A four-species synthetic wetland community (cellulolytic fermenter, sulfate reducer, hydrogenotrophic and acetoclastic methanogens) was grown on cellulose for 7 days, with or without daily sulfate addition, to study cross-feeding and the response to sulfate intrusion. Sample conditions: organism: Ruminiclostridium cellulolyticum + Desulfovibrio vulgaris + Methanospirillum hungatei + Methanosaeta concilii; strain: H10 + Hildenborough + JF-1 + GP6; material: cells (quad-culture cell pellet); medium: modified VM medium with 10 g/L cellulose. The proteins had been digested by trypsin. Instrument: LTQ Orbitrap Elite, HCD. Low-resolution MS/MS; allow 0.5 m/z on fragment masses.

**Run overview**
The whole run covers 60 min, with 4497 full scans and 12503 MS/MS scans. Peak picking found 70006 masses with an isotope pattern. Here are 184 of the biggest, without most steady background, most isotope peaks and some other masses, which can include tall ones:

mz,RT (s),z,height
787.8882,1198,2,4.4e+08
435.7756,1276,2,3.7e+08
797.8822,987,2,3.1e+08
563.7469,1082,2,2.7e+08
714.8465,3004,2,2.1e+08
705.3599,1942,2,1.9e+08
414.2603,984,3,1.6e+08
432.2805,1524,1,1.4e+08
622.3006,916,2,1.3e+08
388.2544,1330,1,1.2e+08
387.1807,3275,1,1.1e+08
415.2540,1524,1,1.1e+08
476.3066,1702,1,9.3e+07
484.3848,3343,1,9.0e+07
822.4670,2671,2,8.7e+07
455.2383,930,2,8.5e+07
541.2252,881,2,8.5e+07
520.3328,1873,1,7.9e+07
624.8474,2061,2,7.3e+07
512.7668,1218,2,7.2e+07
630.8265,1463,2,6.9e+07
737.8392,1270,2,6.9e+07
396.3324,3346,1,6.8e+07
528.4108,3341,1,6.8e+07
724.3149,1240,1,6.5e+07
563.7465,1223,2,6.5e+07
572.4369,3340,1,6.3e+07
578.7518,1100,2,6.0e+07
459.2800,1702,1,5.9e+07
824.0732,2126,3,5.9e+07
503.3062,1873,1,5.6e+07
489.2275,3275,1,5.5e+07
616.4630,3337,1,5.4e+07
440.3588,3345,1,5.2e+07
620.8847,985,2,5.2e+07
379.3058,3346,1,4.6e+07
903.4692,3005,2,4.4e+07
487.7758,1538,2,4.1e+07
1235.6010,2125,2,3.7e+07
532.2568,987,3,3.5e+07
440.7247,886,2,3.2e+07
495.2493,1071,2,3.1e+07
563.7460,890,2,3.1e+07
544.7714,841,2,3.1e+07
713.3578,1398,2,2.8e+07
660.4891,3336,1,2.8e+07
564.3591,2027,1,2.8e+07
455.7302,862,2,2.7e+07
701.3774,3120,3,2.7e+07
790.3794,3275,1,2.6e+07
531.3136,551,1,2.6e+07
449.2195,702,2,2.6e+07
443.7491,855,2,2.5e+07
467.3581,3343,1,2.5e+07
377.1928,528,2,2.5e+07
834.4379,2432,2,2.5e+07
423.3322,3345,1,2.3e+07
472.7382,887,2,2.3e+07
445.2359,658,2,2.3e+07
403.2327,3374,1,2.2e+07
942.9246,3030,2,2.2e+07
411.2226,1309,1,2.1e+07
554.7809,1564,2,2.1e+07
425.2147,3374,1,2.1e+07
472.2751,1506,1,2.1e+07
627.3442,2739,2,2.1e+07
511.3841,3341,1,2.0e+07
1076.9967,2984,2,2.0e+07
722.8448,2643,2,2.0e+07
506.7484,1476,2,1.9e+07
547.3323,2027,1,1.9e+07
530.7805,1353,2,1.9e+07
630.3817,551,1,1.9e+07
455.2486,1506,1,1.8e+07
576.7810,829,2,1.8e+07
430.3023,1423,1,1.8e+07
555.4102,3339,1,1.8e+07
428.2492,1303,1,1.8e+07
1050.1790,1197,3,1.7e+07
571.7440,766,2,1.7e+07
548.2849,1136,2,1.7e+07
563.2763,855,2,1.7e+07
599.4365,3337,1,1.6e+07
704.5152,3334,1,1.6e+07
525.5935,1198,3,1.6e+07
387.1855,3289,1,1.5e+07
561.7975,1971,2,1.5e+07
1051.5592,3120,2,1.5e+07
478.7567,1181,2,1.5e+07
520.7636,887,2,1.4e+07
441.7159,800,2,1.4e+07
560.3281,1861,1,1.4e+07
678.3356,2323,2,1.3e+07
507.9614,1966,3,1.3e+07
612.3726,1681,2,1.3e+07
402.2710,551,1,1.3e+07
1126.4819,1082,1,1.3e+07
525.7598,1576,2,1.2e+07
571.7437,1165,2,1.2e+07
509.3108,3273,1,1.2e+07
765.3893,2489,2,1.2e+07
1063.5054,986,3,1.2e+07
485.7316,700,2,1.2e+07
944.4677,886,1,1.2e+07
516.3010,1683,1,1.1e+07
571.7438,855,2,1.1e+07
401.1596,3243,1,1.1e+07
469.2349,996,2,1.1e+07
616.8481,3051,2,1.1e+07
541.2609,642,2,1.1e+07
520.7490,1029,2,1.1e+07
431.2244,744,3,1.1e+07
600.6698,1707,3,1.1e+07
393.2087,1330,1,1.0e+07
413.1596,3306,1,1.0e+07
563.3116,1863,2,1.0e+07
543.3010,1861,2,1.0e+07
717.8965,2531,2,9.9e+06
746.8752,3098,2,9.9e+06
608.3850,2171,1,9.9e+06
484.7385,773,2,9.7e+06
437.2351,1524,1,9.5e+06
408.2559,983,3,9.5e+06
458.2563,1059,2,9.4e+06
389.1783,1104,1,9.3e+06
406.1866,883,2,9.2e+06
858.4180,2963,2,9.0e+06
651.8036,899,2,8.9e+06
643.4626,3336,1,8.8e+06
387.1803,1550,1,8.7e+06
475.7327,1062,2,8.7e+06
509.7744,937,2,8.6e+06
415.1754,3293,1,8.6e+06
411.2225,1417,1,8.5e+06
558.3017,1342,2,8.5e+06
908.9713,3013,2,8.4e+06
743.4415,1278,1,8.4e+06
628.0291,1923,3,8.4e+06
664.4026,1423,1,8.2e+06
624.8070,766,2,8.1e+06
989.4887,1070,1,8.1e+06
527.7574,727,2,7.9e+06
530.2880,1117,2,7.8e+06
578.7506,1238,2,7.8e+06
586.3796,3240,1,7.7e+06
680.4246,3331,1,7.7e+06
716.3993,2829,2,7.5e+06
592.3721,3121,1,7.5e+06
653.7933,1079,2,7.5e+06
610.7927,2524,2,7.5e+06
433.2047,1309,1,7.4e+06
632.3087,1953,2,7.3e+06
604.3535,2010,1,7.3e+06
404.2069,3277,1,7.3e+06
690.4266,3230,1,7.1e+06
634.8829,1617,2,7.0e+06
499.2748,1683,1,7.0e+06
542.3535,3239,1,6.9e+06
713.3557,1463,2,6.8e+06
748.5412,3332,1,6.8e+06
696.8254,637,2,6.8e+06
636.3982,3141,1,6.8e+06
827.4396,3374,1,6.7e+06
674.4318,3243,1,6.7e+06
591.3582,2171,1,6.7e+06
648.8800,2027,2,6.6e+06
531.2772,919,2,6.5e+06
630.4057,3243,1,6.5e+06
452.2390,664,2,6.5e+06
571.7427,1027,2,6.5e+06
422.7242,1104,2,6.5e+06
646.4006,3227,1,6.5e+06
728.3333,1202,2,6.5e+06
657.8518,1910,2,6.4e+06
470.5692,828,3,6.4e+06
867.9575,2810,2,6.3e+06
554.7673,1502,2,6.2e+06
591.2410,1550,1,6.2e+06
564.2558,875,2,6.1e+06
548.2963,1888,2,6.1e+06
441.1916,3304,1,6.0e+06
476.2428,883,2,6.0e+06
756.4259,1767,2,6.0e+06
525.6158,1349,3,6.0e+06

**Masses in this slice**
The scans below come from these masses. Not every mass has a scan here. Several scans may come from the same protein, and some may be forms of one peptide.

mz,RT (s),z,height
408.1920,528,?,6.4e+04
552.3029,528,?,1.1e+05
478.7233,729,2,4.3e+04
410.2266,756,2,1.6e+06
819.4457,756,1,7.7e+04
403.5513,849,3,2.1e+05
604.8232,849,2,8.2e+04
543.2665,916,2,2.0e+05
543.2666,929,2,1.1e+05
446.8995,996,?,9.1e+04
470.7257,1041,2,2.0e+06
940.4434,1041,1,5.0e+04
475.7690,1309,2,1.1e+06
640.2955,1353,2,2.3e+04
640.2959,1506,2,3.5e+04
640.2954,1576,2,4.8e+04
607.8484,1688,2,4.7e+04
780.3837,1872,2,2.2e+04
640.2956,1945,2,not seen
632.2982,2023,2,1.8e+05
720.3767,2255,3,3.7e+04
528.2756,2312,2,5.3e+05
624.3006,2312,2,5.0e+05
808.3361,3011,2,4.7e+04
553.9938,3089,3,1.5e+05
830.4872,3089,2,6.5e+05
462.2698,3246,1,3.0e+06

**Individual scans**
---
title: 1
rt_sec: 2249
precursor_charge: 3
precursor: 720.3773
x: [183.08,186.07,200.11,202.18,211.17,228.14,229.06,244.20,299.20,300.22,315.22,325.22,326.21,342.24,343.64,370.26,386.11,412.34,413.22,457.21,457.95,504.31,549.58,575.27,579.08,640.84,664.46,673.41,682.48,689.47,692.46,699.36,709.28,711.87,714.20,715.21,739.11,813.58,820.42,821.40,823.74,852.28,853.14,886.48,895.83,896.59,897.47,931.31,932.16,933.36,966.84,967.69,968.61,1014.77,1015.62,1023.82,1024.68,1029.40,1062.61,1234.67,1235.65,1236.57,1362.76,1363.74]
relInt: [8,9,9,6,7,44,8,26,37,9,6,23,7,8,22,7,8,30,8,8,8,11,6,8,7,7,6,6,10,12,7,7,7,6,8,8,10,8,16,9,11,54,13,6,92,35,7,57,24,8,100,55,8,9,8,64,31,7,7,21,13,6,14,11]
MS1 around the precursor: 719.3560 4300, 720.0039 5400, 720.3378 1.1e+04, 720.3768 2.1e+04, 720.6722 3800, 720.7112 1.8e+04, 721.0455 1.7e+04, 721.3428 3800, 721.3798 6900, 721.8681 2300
Annotated peaks:
244.20: y2
315.22: y3
412.34: y4
575.27: y5
689.47: y6
820.42: y7
1062.61: y9
1234.67: y11
1362.76: y12
823.74: y15^2
852.28: y16^2
895.83: y17^2
931.31: y18^2
966.84: y19^2
1023.82: y20^2
228.14: b2
299.20: b3
370.26: b4
457.21: b5
886.48: y17-H2O^2
1014.77: y20-H2O^2
211.17: b2-NH3
200.11: a2
342.24: a4
413.22: y4 13C
821.40: y7 13C
1235.65: y11 13C
1363.74: y12 13C
Best candidate: INAASGGLIKGDEIMNYPAPK [secure, 99%]
Protein: cellulase (Ccel_1207, B8I0I9)

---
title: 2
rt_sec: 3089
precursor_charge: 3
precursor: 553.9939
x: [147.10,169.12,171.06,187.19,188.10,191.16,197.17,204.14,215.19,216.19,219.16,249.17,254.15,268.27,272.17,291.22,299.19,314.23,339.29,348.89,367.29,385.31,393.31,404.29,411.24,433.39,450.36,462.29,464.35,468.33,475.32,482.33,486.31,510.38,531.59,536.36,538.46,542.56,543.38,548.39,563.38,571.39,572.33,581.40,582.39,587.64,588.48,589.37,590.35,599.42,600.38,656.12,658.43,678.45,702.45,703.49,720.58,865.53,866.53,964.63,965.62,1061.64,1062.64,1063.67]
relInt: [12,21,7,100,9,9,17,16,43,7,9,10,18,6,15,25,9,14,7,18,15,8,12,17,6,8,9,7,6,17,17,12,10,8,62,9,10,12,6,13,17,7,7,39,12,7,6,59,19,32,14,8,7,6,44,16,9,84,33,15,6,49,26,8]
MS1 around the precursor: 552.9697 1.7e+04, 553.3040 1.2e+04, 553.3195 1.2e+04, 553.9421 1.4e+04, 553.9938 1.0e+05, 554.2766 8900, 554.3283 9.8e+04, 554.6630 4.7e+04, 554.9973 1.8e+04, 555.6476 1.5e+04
Annotated peaks:
147.10: y1
204.14: y2
291.22: y3
404.29: y4
475.32: y5
589.37: y6
702.45: y7
865.53: y8
433.39: y8^2
964.63: y9
1061.64: y10
531.59: y10^2
215.19: b2
314.23: b3
385.31: b4
486.31: b5
599.42: b6
536.36: b10^2
572.33: y6-NH3
197.17: b2-H2O
367.29: b4-H2O
468.33: b5-H2O
581.40: b6-H2O
678.45: b7-H2O
187.19: a2
548.39: precursor-H2O^3
582.39: b6-H2O 13C
590.35: y6 13C
600.38: b6 13C
703.49: y7 13C
866.53: y8 13C
965.62: y9 13C
1062.64: y10 13C
Best candidate: TLVATLPVYLNALSGK [secure, 99%]
Protein: Protein translocase subunit SecA (secA, B8I1Y5)

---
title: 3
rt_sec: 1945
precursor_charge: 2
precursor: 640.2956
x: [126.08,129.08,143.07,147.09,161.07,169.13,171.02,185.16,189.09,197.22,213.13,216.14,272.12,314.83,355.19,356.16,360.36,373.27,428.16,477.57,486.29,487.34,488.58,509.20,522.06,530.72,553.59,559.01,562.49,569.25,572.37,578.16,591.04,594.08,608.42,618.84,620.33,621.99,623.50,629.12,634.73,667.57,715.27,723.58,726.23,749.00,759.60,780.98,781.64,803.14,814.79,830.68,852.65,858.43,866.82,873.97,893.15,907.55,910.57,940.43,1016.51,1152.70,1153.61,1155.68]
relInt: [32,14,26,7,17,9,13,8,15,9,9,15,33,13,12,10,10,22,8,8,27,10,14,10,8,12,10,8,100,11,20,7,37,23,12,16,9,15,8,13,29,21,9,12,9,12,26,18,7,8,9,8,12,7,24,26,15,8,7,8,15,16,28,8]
Annotated peaks:
272.12: y2
373.27: y3
486.29: y4
562.49: y9^2
591.04: y10^2
907.55: b8
355.19: y3-H2O
129.08: a2
487.34: y4 13C
Best candidate: VGPDM(ox)M(ox)MLTPR [uncertain, 45%]; or VGPDM(ox)MM(ox)LTPR [outside chance, 30%]; or VGPDMM(ox)M(ox)LTPR [outside chance, 20%]
Protein: cellulase (Ccel_1207, B8I0I9)

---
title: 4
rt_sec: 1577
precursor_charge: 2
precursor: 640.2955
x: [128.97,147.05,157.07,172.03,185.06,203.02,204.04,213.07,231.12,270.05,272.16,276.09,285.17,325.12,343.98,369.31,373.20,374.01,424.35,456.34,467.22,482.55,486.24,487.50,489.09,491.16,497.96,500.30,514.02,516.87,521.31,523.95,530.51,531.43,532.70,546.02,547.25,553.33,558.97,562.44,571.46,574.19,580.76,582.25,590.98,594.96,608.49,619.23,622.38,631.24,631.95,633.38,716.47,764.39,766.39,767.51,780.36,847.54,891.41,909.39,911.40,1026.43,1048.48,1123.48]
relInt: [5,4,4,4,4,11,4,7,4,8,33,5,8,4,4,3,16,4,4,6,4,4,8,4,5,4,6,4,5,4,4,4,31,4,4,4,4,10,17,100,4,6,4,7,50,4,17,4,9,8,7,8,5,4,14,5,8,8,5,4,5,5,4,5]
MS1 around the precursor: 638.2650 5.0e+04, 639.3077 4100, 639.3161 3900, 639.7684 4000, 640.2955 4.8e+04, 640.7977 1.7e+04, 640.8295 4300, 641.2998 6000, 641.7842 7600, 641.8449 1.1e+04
Annotated peaks:
272.16: y2
373.20: y3
486.24: y4
633.38: y5
780.36: y6
911.40: y7
456.34: y7^2
1026.43: y8
1123.48: y9
562.44: y9^2
590.98: y10^2
369.31: b4
500.30: b5
553.33: y9-H2O^2
619.23: a6
631.24: precursor-H2O^2
374.01: y3 13C
Best candidate: VGPDMM(ox)M(ox)LTPR [favoured, 80%]; or VGPDM(ox)MM(ox)LTPR [outside chance, 15%]
Protein: cellulase (Ccel_1207, B8I0I9)

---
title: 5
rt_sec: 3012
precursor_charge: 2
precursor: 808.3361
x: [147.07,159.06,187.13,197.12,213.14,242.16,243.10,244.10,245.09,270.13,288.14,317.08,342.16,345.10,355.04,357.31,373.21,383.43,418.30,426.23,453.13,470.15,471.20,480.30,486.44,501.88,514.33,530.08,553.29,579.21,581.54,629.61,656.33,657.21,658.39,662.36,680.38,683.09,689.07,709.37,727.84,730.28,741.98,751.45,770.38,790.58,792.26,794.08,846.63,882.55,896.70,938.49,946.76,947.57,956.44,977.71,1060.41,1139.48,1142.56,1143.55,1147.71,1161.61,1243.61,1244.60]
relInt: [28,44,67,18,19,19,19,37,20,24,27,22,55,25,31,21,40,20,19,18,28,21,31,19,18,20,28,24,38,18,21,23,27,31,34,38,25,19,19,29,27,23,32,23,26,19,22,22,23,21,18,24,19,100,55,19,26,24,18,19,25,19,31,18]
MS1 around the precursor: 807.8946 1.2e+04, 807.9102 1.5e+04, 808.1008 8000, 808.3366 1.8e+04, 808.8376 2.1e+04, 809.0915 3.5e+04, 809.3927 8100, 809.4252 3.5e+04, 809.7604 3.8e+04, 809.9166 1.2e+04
Annotated peaks:
342.16: y3
471.20: y4
657.21: y5
770.38: y6
956.44: y8
1142.56: y9
1243.61: y10
187.13: b2
244.10: b3
373.21: b4
345.10: a4
1244.60: y10 13C
Best candidate: DAGETWDAIWEHGE [secure, 99%]
Protein: cellulase (Ccel_1207, B8I0I9)

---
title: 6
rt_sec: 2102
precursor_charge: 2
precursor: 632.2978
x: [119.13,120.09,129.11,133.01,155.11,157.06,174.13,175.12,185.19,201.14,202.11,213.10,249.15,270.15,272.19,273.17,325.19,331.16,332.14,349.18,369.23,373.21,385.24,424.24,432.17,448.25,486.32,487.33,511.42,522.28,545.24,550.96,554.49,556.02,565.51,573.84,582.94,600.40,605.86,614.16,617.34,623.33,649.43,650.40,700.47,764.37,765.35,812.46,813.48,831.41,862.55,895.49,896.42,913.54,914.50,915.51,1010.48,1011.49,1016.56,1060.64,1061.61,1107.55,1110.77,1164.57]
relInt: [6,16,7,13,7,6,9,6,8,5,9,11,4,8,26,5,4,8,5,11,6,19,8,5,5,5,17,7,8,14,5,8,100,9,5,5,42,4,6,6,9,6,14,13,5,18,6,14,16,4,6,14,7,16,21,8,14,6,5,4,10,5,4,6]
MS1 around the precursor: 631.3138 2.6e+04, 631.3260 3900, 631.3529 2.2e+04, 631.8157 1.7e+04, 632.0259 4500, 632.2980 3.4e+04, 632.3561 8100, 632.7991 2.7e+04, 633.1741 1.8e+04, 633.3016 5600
Annotated peaks:
175.12: y1
272.19: y2
373.21: y3
486.32: y4
617.34: y5
764.37: y6
895.49: y7
448.25: y7^2
1010.48: y8
1107.55: y9
554.49: y9^2
1164.57: y10
582.94: y10^2
369.23: b4
600.40: y5-NH3
129.11: a2
623.33: precursor-H2O^2
487.33: y4 13C
765.35: y6 13C
896.42: y7 13C
1011.49: y8 13C
Best candidate: VGPDMM(ox)MLTPR [probable, 95%]
Protein: cellulase (Ccel_1207, B8I0I9)

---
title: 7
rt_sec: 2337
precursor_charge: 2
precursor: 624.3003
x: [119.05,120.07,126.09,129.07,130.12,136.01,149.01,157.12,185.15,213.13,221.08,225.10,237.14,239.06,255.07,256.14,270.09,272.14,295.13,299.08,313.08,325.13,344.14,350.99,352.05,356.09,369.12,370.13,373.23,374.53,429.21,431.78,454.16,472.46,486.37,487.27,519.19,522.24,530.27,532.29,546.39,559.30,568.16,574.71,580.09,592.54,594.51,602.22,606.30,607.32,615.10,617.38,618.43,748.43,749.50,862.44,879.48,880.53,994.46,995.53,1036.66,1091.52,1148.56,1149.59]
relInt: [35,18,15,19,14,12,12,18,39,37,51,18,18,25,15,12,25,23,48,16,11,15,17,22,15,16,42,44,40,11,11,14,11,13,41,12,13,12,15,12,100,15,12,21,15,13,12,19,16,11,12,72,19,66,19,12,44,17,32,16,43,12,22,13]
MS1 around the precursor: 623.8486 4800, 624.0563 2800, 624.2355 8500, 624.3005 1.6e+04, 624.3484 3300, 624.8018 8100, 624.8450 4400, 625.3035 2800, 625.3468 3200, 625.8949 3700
Compared with scan 6, this peptide measures about 16.00 Da lighter. The peaks in common include scan 6's b4, y2, y3, y4 and y5. Shifted by that mass, divided by the ion's charge: scan 6's y6 to 748.43, y7 to 879.48, y8 to 994.46, y9 to 1091.52, y9^2 to 546.39.
Annotated peaks:
272.14: y2
373.23: y3
486.37: y4
617.38: y5
748.43: y6
879.48: y7
994.46: y8
1091.52: y9
546.39: y9^2
1148.56: y10
157.12: b2
369.12: b4
862.44: y7-NH3
129.07: a2
487.27: y4 13C
618.43: y5 13C
749.50: y6 13C
880.53: y7 13C
995.53: y8 13C
1149.59: y10 13C
Best candidate: VGPDMMMLTPR [secure, 99%]
Protein: cellulase (Ccel_1207, B8I0I9)

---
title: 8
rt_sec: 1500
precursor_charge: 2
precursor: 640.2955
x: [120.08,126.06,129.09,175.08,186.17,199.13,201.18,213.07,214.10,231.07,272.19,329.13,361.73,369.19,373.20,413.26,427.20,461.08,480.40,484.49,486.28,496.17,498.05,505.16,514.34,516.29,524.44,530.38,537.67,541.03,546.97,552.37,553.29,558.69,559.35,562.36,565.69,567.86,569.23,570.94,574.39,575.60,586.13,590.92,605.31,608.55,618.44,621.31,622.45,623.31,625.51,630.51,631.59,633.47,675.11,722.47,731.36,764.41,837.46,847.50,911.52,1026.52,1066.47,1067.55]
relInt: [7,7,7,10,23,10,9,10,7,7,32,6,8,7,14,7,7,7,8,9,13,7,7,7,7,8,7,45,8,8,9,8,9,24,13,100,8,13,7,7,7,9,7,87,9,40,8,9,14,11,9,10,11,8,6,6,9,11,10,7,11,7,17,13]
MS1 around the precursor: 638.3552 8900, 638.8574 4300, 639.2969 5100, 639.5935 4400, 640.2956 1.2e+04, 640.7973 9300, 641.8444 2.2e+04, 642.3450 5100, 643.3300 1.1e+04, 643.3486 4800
Against scan 6, the neutral mass is about 16.00 Da heavier. Shared peaks include that scan's b4, y1, y2, y3, y4 and y6. Shifted by that mass, divided by the ion's charge: that scan's y5 to 633.47, y7 to 911.52, y8 to 1026.52, y9^2 to 562.36, y10^2 to 590.92.
Annotated peaks:
175.08: y1
272.19: y2
373.20: y3
486.28: y4
633.47: y5
764.41: y6
911.52: y7
1026.52: y8
562.36: y9^2
590.92: y10^2
369.19: b4
516.29: b5
129.09: a2
631.59: precursor-H2O^2
Best candidate: VGPDM(ox)MM(ox)LTPR [probable, 85%]; or VGPDM(ox)M(ox)MLTPR [outside chance, 10%]
Protein: cellulase (Ccel_1207, B8I0I9)

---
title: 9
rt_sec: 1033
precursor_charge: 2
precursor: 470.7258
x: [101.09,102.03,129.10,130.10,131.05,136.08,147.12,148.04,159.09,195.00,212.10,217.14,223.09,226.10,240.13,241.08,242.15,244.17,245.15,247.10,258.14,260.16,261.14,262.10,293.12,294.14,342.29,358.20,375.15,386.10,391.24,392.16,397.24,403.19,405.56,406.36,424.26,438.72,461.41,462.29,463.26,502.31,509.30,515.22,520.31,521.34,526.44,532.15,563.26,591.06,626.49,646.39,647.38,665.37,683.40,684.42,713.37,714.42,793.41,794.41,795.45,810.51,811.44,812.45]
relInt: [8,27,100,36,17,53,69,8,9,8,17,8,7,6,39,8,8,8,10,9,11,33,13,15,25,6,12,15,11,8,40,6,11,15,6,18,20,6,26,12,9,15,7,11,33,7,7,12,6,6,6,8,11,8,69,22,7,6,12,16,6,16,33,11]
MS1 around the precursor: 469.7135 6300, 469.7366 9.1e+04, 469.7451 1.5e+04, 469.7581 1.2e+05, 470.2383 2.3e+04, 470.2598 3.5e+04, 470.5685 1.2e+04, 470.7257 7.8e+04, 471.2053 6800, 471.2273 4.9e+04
Annotated peaks:
147.12: y1
260.16: y2
391.24: y3
520.31: y4
683.40: y5
342.29: y5^2
811.44: y6
406.36: y6^2
258.14: b2
794.41: b6
129.10: y1-H2O
502.31: y4-H2O
665.37: y5-H2O
793.41: y6-H2O
240.13: b2-H2O
403.19: b3-H2O
532.15: b4-H2O
102.03: a1
136.08: imm Y
392.16: y3 13C
521.34: y4 13C
684.42: y5 13C
795.45: b6 13C
812.45: y6 13C
Best candidate: EQYEMIK [secure, 99%]
Protein: cellulase (Ccel_1207, B8I0I9)

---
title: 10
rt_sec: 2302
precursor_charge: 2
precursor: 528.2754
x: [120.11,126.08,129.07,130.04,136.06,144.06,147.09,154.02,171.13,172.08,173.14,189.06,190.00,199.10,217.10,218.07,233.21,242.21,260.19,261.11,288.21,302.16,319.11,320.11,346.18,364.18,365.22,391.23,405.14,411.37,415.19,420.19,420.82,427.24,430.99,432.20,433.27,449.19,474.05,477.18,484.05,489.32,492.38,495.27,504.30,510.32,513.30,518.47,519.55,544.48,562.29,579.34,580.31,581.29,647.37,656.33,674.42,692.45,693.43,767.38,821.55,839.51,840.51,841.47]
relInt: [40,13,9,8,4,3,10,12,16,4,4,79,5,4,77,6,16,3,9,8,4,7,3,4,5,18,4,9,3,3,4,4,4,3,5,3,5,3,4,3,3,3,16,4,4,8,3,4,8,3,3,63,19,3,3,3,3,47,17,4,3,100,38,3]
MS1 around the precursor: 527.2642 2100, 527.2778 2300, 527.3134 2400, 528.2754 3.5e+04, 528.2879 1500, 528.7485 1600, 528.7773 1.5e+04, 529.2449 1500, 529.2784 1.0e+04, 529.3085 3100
Annotated peaks:
147.09: y1
260.19: y2
391.23: y3
492.38: y4
579.34: y5
692.45: y6
839.51: y7
217.10: b2
364.18: b3
477.18: b4
129.07: y1-H2O
242.21: y2-H2O
562.29: y5-NH3
674.42: y6-H2O
821.55: y7-H2O
199.10: b2-H2O
346.18: b3-H2O
647.37: b6-H2O
189.06: a2
120.11: imm F
365.22: b3 13C
580.31: y5 13C
693.43: y6 13C
840.51: y7 13C
Best candidate: SEFLSTMLK [secure, 99%]
Protein: Protein translocase subunit SecA (secA, B8I1Y5)

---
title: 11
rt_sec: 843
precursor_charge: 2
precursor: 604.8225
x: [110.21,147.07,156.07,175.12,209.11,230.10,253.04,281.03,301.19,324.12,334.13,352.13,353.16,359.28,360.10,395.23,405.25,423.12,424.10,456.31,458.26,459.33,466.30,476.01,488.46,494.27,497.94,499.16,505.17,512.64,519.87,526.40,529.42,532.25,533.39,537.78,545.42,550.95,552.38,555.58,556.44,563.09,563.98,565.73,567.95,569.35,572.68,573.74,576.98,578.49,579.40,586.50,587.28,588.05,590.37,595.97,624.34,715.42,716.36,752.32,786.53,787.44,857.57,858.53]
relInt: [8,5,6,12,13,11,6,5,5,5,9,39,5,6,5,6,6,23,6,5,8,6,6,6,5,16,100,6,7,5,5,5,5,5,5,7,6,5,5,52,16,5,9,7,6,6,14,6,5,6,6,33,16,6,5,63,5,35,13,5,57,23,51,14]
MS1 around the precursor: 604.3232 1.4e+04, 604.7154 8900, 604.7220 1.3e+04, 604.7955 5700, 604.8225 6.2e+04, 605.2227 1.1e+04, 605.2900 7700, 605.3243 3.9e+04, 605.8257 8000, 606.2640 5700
Annotated peaks:
175.12: y1
359.28: y3
458.26: y4
529.42: y5
586.50: y6
715.42: y7
786.53: y8
857.57: y9
497.94: y10^2
555.58: y11^2
352.13: b3
423.12: b4
494.27: b5
569.35: y6-NH3
334.13: b3-H2O
405.25: b4-H2O
324.12: a3
395.23: a4
466.30: a5
595.97: precursor-H2O^2
110.21: imm H
353.16: b3 13C
424.10: b4 13C
716.36: y7 13C
787.44: y8 13C
858.53: y9 13C
Best candidate: VDHAAEGAVLAR [secure, 99%]
Protein: Metal dependent phosphohydrolase (Ccel_1329, B8I185)

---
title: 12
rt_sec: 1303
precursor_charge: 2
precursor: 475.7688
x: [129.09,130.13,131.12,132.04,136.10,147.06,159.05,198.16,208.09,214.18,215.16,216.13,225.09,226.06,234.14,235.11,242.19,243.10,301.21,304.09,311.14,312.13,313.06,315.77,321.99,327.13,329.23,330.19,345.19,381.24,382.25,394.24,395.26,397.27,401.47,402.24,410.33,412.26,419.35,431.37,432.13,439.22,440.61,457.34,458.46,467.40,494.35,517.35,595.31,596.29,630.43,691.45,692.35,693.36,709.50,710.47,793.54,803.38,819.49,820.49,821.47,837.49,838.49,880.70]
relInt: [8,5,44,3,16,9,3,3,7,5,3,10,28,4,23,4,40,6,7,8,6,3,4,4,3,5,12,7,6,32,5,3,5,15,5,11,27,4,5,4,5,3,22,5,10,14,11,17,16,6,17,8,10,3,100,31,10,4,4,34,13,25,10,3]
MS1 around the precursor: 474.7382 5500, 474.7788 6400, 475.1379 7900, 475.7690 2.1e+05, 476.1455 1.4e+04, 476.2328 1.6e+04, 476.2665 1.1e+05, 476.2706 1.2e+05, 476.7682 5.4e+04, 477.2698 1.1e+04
Annotated peaks:
147.06: y1
234.14: y2
381.24: y3
494.35: y4
595.31: y5
709.50: y6
837.49: y7
419.35: y7^2
242.19: b2
457.34: b4
129.09: y1-H2O
216.13: y2-H2O
691.45: y6-H2O
692.35: y6-NH3
819.49: y7-H2O
820.49: y7-NH3
410.33: y7-H2O^2
225.09: b2-NH3
439.22: b4-H2O
214.18: a2
382.25: y3 13C
596.29: y5 13C
693.36: y6-NH3 13C
710.47: y6 13C
821.47: y7-NH3 13C
838.49: y7 13C
Best candidate: LQNTLFSK [secure, 99%]
Protein: Transcriptional regulator, GntR family (Ccel_0724, B8I7U6)

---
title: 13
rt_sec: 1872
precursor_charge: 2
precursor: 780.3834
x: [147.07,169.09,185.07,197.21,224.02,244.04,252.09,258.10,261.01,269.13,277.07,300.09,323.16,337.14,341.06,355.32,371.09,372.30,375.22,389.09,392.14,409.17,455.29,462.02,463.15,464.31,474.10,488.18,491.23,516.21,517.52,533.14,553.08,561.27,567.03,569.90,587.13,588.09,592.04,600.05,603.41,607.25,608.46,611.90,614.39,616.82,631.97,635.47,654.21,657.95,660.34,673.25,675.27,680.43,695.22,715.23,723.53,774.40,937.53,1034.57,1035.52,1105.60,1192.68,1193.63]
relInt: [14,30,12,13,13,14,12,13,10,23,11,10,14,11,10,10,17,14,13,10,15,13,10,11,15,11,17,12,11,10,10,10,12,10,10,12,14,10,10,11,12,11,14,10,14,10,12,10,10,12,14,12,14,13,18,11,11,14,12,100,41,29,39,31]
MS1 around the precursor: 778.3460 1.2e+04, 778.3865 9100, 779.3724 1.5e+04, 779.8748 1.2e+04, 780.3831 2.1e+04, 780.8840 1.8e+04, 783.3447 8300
Annotated peaks:
147.07: y1
474.10: y4
660.34: y5
774.40: y6
937.53: y7
1034.57: y8
1105.60: y9
1192.68: y10
723.53: y13^2
269.13: b3
455.29: b5
252.09: b3-NH3
1035.52: y8 13C
1193.63: y10 13C
Best candidate: NGPVSAPYNWNNVK [secure, 99%]
Protein: cellulase (Ccel_1207, B8I0I9)

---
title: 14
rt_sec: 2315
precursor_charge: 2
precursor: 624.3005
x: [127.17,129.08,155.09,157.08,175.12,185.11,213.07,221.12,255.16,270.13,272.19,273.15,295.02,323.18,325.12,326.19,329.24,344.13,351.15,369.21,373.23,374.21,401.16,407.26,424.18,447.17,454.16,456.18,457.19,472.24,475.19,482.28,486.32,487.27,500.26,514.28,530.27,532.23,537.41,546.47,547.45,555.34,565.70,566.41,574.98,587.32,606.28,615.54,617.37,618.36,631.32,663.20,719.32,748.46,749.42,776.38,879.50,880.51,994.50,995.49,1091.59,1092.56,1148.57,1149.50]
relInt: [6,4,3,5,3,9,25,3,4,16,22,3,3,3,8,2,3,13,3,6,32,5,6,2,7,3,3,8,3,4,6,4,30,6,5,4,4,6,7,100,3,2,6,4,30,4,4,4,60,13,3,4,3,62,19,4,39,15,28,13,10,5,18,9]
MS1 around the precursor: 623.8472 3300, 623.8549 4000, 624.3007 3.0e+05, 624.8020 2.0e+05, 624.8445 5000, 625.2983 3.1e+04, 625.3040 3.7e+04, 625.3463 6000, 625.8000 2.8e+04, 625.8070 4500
The same precursor as scan 7 and at about the same time. Recurring here: scan 7's y4, y5, y6, y7, y8, y9, y9^2 and y10.
Annotated peaks:
175.12: y1
272.19: y2
373.23: y3
486.32: y4
617.37: y5
748.46: y6
879.50: y7
994.50: y8
1091.59: y9
546.47: y9^2
1148.57: y10
574.98: y10^2
369.21: b4
500.26: b5
631.32: b6
255.16: y2-NH3
351.15: b4-H2O
482.28: b5-H2O
129.08: a2
472.24: a5
374.21: y3 13C
487.27: y4 13C
618.36: y5 13C
749.42: y6 13C
880.51: y7 13C
995.49: y8 13C
1092.56: y9 13C
1149.50: y10 13C
Best candidate: VGPDMMMLTPR [secure, 99%]
Protein: cellulase (Ccel_1207, B8I0I9)

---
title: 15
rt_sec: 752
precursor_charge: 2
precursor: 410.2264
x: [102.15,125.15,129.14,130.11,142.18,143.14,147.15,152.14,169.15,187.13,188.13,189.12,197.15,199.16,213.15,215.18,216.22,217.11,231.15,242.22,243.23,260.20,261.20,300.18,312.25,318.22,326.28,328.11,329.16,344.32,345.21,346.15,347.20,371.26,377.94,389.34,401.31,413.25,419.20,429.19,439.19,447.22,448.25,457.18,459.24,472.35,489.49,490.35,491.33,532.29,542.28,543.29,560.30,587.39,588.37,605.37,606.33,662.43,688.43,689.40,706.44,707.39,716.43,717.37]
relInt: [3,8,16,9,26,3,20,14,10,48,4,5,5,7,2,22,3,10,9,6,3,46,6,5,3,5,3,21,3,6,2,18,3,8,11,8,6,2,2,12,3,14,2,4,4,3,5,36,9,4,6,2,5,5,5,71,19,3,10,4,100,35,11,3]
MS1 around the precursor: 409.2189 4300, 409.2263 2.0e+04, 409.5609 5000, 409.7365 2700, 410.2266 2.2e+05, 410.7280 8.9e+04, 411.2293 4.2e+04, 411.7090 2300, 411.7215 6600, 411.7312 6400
Annotated peaks:
147.15: y1
260.20: y2
389.34: y3
490.35: y4
605.37: y5
706.44: y6
215.18: b2
560.30: b5
129.14: y1-H2O
242.22: y2-H2O
371.26: y3-H2O
472.35: y4-H2O
587.39: y5-H2O
688.43: y6-H2O
197.15: b2-H2O
312.25: b3-H2O
413.25: b4-H2O
542.28: b5-H2O
187.13: a2
532.29: a5
491.33: y4 13C
543.29: b5-H2O 13C
606.33: y5 13C
707.39: y6 13C
Best candidate: LTDTELK [secure, 99%]
Protein: Protein translocase subunit SecA (secA, B8I1Y5)

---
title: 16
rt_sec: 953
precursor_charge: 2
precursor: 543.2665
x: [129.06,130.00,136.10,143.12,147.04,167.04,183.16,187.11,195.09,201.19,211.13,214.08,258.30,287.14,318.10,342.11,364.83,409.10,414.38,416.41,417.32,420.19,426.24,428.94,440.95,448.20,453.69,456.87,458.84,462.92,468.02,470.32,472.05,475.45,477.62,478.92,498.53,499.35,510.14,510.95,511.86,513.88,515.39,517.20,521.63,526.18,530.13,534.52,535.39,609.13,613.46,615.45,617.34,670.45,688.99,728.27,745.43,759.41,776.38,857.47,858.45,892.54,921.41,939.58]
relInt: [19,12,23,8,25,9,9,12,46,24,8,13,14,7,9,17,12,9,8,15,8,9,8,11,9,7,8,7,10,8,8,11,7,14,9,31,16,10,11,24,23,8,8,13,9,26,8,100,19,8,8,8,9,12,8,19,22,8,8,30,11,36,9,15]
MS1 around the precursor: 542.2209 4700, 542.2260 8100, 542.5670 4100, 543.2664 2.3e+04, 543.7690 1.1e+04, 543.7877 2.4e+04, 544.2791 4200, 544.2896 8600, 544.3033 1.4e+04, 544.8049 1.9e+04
Annotated peaks:
147.04: y1
613.46: y4
728.27: y5
364.83: y5^2
857.47: y6
478.92: y7^2
776.38: b6
129.06: y1-H2O
211.13: b2-H2O
759.41: b6-NH3
921.41: b7-H2O
201.19: a2
939.58: b7 or y7-NH3
534.52: precursor-H2O^2
136.10: imm Y
858.45: y6 13C
Best candidate: EVEDRFYK [secure, 99%]
Protein: Phosphoglucomutase (Ccel_1417, B8I1H3)

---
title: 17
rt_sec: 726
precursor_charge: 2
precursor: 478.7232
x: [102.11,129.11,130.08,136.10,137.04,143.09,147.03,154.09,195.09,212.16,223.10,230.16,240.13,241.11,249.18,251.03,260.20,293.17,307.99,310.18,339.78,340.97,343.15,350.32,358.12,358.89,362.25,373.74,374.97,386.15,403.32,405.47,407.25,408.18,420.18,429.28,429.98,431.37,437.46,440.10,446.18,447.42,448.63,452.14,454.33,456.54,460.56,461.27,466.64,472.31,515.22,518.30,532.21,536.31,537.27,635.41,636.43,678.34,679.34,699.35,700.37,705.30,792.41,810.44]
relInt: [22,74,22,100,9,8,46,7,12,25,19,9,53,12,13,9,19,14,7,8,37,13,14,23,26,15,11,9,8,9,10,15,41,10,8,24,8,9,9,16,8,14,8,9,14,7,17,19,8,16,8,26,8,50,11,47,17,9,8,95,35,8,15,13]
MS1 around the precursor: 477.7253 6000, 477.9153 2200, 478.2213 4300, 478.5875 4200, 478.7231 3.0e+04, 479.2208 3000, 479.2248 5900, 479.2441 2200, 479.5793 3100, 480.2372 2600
Against scan 9, the neutral mass is about 15.99 Da heavier. Recurring here: that scan's y1 and y2. Shifted by that mass, divided by the ion's charge: that scan's b6 to 810.44, y3 to 407.25, y4 to 536.31, y5 to 699.35, y5^2 to 350.32.
Annotated peaks:
147.03: y1
260.20: y2
407.25: y3
536.31: y4
699.35: y5
350.32: y5^2
810.44: b6
129.11: y1-H2O
518.30: y4-H2O
240.13: b2-H2O
532.21: b4-H2O
792.41: b6-H2O
102.11: a1
230.16: a2
136.10: imm Y
408.18: y3 13C
537.27: y4 13C
700.37: y5 13C
Best candidate: EQYEM(ox)IK [secure, 99%]
Protein: cellulase (Ccel_1207, B8I0I9)

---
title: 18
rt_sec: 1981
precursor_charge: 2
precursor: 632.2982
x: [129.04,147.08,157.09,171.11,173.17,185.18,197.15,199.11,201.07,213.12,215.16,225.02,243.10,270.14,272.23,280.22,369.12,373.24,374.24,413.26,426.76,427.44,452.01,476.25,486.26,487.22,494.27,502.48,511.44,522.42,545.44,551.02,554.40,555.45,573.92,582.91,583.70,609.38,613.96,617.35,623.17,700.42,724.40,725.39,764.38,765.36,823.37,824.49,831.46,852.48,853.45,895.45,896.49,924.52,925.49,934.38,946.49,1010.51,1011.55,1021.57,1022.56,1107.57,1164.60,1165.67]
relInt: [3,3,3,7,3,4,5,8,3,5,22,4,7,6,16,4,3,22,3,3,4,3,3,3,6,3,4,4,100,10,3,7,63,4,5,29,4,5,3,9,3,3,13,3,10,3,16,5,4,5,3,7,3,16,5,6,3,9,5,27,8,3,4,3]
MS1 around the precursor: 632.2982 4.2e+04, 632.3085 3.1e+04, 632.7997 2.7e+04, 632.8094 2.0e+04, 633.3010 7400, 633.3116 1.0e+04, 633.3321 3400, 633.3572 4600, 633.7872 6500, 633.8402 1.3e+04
Same precursor as scan 6, but 2 min earlier. The peaks in common include scan 6's y5, y6, y7, y8, y9, y9^2, y10 and y10^2.
Annotated peaks:
272.23: y2
373.24: y3
486.26: y4
617.35: y5
764.38: y6
895.45: y7
1010.51: y8
1107.57: y9
554.40: y9^2
1164.60: y10
582.91: y10^2
369.12: b4
129.04: a2
374.24: y3 13C
765.36: y6 13C
896.49: y7 13C
1011.55: y8 13C
1165.67: y10 13C
Best candidate: VGPDMM(ox)MLTPR [probable, 90%]
Protein: cellulase (Ccel_1207, B8I0I9)

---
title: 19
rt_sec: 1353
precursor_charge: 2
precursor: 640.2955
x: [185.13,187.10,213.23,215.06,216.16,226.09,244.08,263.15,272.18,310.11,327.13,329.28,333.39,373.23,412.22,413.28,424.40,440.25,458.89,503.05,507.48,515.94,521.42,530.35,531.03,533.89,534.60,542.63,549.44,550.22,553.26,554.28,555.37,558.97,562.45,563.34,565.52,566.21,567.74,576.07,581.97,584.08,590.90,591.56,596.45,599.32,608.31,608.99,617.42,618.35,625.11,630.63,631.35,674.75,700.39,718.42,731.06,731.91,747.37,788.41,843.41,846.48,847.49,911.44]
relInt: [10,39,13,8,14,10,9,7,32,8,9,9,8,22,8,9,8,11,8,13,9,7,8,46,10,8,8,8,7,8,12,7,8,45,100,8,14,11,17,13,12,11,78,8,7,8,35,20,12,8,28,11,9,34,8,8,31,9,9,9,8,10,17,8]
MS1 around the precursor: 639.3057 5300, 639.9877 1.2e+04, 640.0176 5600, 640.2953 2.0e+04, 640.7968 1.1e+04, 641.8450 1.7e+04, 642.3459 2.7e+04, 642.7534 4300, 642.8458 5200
The same precursor as scan 8, but 2 min earlier. A modification may sit on another residue here, which would move the fragments between the two sites. Recurring here: that scan's y2, y3, y7, y9^2 and y10^2.
Annotated peaks:
272.18: y2
373.23: y3
617.42: y5
911.44: y7
562.45: y9^2
590.90: y10^2
599.32: y5-H2O
747.37: y6-NH3
226.09: a3
631.35: precursor-H2O^2
Best candidate: VGPDM(ox)M(ox)MLTPR [probable, 95%]
Protein: cellulase (Ccel_1207, B8I0I9)

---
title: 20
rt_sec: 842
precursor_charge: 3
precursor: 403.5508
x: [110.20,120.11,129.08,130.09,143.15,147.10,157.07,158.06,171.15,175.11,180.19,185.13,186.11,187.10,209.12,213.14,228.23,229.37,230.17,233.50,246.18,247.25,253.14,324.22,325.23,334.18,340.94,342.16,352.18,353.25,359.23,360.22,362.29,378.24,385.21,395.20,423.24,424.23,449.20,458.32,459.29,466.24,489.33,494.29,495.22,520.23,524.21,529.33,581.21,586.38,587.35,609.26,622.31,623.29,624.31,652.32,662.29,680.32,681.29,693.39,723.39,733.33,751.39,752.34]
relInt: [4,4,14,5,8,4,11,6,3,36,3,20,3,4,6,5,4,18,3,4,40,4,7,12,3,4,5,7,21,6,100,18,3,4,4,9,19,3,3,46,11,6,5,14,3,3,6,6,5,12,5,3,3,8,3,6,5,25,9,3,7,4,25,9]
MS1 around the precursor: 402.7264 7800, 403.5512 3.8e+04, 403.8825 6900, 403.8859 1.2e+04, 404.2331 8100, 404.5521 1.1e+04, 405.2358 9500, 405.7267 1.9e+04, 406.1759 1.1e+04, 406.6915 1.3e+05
Same neutral mass as scan 11, in a different charge state and at about the same time. The peaks in common include scan 11's b3, b4, b5, y1, y3, y4, y5 and y6.
Annotated peaks:
175.11: y1
246.18: y2
359.23: y3
458.32: y4
529.33: y5
586.38: y6
352.18: b3
423.24: b4
494.29: b5
623.29: b6
680.32: b7
751.39: b8
157.07: y1-H2O
334.18: b3-H2O
662.29: b7-H2O
733.33: b8-H2O
187.10: a2
324.22: a3
395.20: a4
353.25: b3 13C
360.22: y3 13C
424.23: b4 13C
459.29: y4 13C
495.22: b5 13C
587.35: y6 13C
624.31: b6 13C
681.29: b7 13C
752.34: b8 13C
Best candidate: VDHAAEGAVLAR [secure, 99%]
Protein: Metal dependent phosphohydrolase (Ccel_1329, B8I185)

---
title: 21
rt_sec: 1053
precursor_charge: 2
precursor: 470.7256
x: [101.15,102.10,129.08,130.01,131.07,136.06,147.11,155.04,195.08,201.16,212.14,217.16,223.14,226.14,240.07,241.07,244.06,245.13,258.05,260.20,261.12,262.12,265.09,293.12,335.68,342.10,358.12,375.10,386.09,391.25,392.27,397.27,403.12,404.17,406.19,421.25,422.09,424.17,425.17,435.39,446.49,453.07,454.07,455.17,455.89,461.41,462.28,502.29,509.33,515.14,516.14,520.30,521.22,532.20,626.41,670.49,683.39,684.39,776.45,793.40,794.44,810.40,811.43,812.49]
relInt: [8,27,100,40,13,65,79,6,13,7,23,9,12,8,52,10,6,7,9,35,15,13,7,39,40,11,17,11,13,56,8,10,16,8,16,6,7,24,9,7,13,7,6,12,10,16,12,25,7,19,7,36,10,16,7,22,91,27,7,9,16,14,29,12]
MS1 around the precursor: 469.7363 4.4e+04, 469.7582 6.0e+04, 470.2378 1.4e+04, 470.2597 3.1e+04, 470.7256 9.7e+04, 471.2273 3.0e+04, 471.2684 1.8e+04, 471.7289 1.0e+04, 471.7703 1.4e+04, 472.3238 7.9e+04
The same precursor as scan 9 and at about the same time. The peaks in common include scan 9's b2, y1, y2, y3, y4, y5, y6 and y6^2.
Annotated peaks:
147.11: y1
260.20: y2
391.25: y3
520.30: y4
683.39: y5
811.43: y6
406.19: y6^2
258.05: b2
421.25: b3
129.08: y1-H2O
502.29: y4-H2O
793.40: y6-H2O
240.07: b2-H2O
403.12: b3-H2O
532.20: b4-H2O
776.45: b6-H2O
102.10: a1
794.44: b6 or y6-NH3
136.06: imm Y
392.27: y3 13C
521.22: y4 13C
684.39: y5 13C
812.49: y6 13C
Best candidate: EQYEMIK [secure, 99%]
Protein: cellulase (Ccel_1207, B8I0I9)

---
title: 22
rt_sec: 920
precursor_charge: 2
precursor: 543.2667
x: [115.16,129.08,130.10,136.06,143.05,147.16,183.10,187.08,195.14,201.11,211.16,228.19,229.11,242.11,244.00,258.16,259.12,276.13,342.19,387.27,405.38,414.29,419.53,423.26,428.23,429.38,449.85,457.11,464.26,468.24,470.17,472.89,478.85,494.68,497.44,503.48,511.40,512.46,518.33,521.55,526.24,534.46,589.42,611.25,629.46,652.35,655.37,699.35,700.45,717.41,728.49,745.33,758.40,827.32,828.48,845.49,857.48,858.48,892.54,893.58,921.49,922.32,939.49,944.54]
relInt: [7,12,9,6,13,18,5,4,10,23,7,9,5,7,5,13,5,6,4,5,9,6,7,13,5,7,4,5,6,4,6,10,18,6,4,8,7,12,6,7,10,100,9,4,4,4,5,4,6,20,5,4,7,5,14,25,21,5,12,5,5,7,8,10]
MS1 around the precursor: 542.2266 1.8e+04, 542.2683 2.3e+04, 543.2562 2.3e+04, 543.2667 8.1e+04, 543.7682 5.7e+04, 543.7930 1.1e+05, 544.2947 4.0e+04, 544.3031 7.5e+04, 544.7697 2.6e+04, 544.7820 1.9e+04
The same precursor as scan 16. Recurring here: scan 16's y1, y5, y6 and y7^2.
Annotated peaks:
147.16: y1
457.11: y3
728.49: y5
857.48: y6
429.38: y6^2
478.85: y7^2
629.46: b5
939.49: b7
129.08: y1-H2O
211.16: b2-H2O
611.25: b5-H2O
758.40: b6-H2O
921.49: b7-H2O
201.11: a2
534.46: precursor-H2O^2
136.06: imm Y
858.48: y6 13C
Best candidate: EVEDRFYK [secure, 99%]
Protein: Phosphoglucomutase (Ccel_1417, B8I1H3)

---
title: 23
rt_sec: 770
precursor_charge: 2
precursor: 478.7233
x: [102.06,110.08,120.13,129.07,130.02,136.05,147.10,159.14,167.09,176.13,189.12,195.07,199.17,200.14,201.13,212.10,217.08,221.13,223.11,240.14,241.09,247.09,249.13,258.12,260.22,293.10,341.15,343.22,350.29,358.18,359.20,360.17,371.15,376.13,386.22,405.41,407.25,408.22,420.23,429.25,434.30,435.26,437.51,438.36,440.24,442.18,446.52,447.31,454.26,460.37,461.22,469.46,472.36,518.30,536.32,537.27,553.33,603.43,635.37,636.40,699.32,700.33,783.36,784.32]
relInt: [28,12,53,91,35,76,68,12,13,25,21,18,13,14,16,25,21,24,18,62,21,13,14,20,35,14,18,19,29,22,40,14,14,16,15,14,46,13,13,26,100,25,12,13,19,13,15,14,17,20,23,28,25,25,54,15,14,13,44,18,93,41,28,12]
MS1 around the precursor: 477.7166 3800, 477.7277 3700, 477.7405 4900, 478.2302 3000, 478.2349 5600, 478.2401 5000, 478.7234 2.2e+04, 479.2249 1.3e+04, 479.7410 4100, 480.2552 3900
Same precursor as scan 17. Shared peaks include that scan's y1, y2, y3, y4, y5 and y5^2.
Annotated peaks:
147.10: y1
260.22: y2
407.25: y3
536.32: y4
699.32: y5
350.29: y5^2
258.12: b2
129.07: y1-H2O
518.30: y4-H2O
240.14: b2-H2O
102.06: a1
136.05: imm Y
408.22: y3 13C
537.27: y4 13C
700.33: y5 13C
Best candidate: EQYEM(ox)IK [secure, 99%]
Protein: cellulase (Ccel_1207, B8I0I9)

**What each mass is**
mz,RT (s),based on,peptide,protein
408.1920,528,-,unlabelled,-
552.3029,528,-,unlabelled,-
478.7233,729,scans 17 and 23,EQYEM(ox)IK,cellulase (B8I0I9)
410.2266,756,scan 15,LTDTELK,secA
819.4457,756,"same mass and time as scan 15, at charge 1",LTDTELK,secA
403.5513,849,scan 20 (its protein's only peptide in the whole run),VDHAAEGAVLAR,Metal dependent phosphohydrolase (B8I185) (rests on one peptide)
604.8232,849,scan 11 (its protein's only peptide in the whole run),VDHAAEGAVLAR,Metal dependent phosphohydrolase (B8I185) (rests on one peptide)
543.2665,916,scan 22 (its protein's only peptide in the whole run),EVEDRFYK,Phosphoglucomutase (B8I1H3) (rests on one peptide)
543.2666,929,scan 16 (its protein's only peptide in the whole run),EVEDRFYK,Phosphoglucomutase (B8I1H3) (rests on one peptide)
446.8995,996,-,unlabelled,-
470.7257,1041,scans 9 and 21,EQYEMIK,cellulase (B8I0I9)
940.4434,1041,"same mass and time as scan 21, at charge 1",EQYEMIK,cellulase (B8I0I9)
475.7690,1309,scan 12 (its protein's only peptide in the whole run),LQNTLFSK,"Transcriptional regulator, GntR family (B8I7U6) (rests on one peptide)"
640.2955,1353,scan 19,VGPDM(ox)M(ox)MLTPR,cellulase (B8I0I9)
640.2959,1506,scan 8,VGPDM(ox)MM(ox)LTPR (site uncertain),cellulase (B8I0I9)
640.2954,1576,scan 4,VGPDMM(ox)M(ox)LTPR (site uncertain),cellulase (B8I0I9)
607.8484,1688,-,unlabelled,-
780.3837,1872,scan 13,NGPVSAPYNWNNVK,cellulase (B8I0I9)
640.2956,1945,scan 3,VGPDM(ox)M(ox)MLTPR (site uncertain),cellulase (B8I0I9)
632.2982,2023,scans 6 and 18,VGPDMM(ox)MLTPR,cellulase (B8I0I9)
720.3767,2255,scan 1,INAASGGLIKGDEIMNYPAPK,cellulase (B8I0I9)
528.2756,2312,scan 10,SEFLSTMLK,secA
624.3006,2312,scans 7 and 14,VGPDMMMLTPR,cellulase (B8I0I9)
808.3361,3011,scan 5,DAGETWDAIWEHGE,cellulase (B8I0I9)
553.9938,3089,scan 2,TLVATLPVYLNALSGK,secA
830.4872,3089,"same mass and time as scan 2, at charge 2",TLVATLPVYLNALSGK,secA
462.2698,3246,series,"probably a PEG-type polymer or detergent, one of a series 44.026 Da apart in neutral mass",-

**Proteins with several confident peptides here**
- Scans 1, 3, 4, 5, 6, 7, 8, 9, 13, 14, 17, 18, 19, 21 and 23: 5 peptides of cellulase (Ccel_1207, B8I0I9). These scans cover residues 31-44, 380-393, 418-438, 523-533 and 559-565 of its 873 residues.
- Scans 2, 10 and 15: 3 peptides of Protein translocase subunit SecA (secA, B8I1Y5). These scans cover residues 38-44, 109-124 and 460-468 of its 912 residues.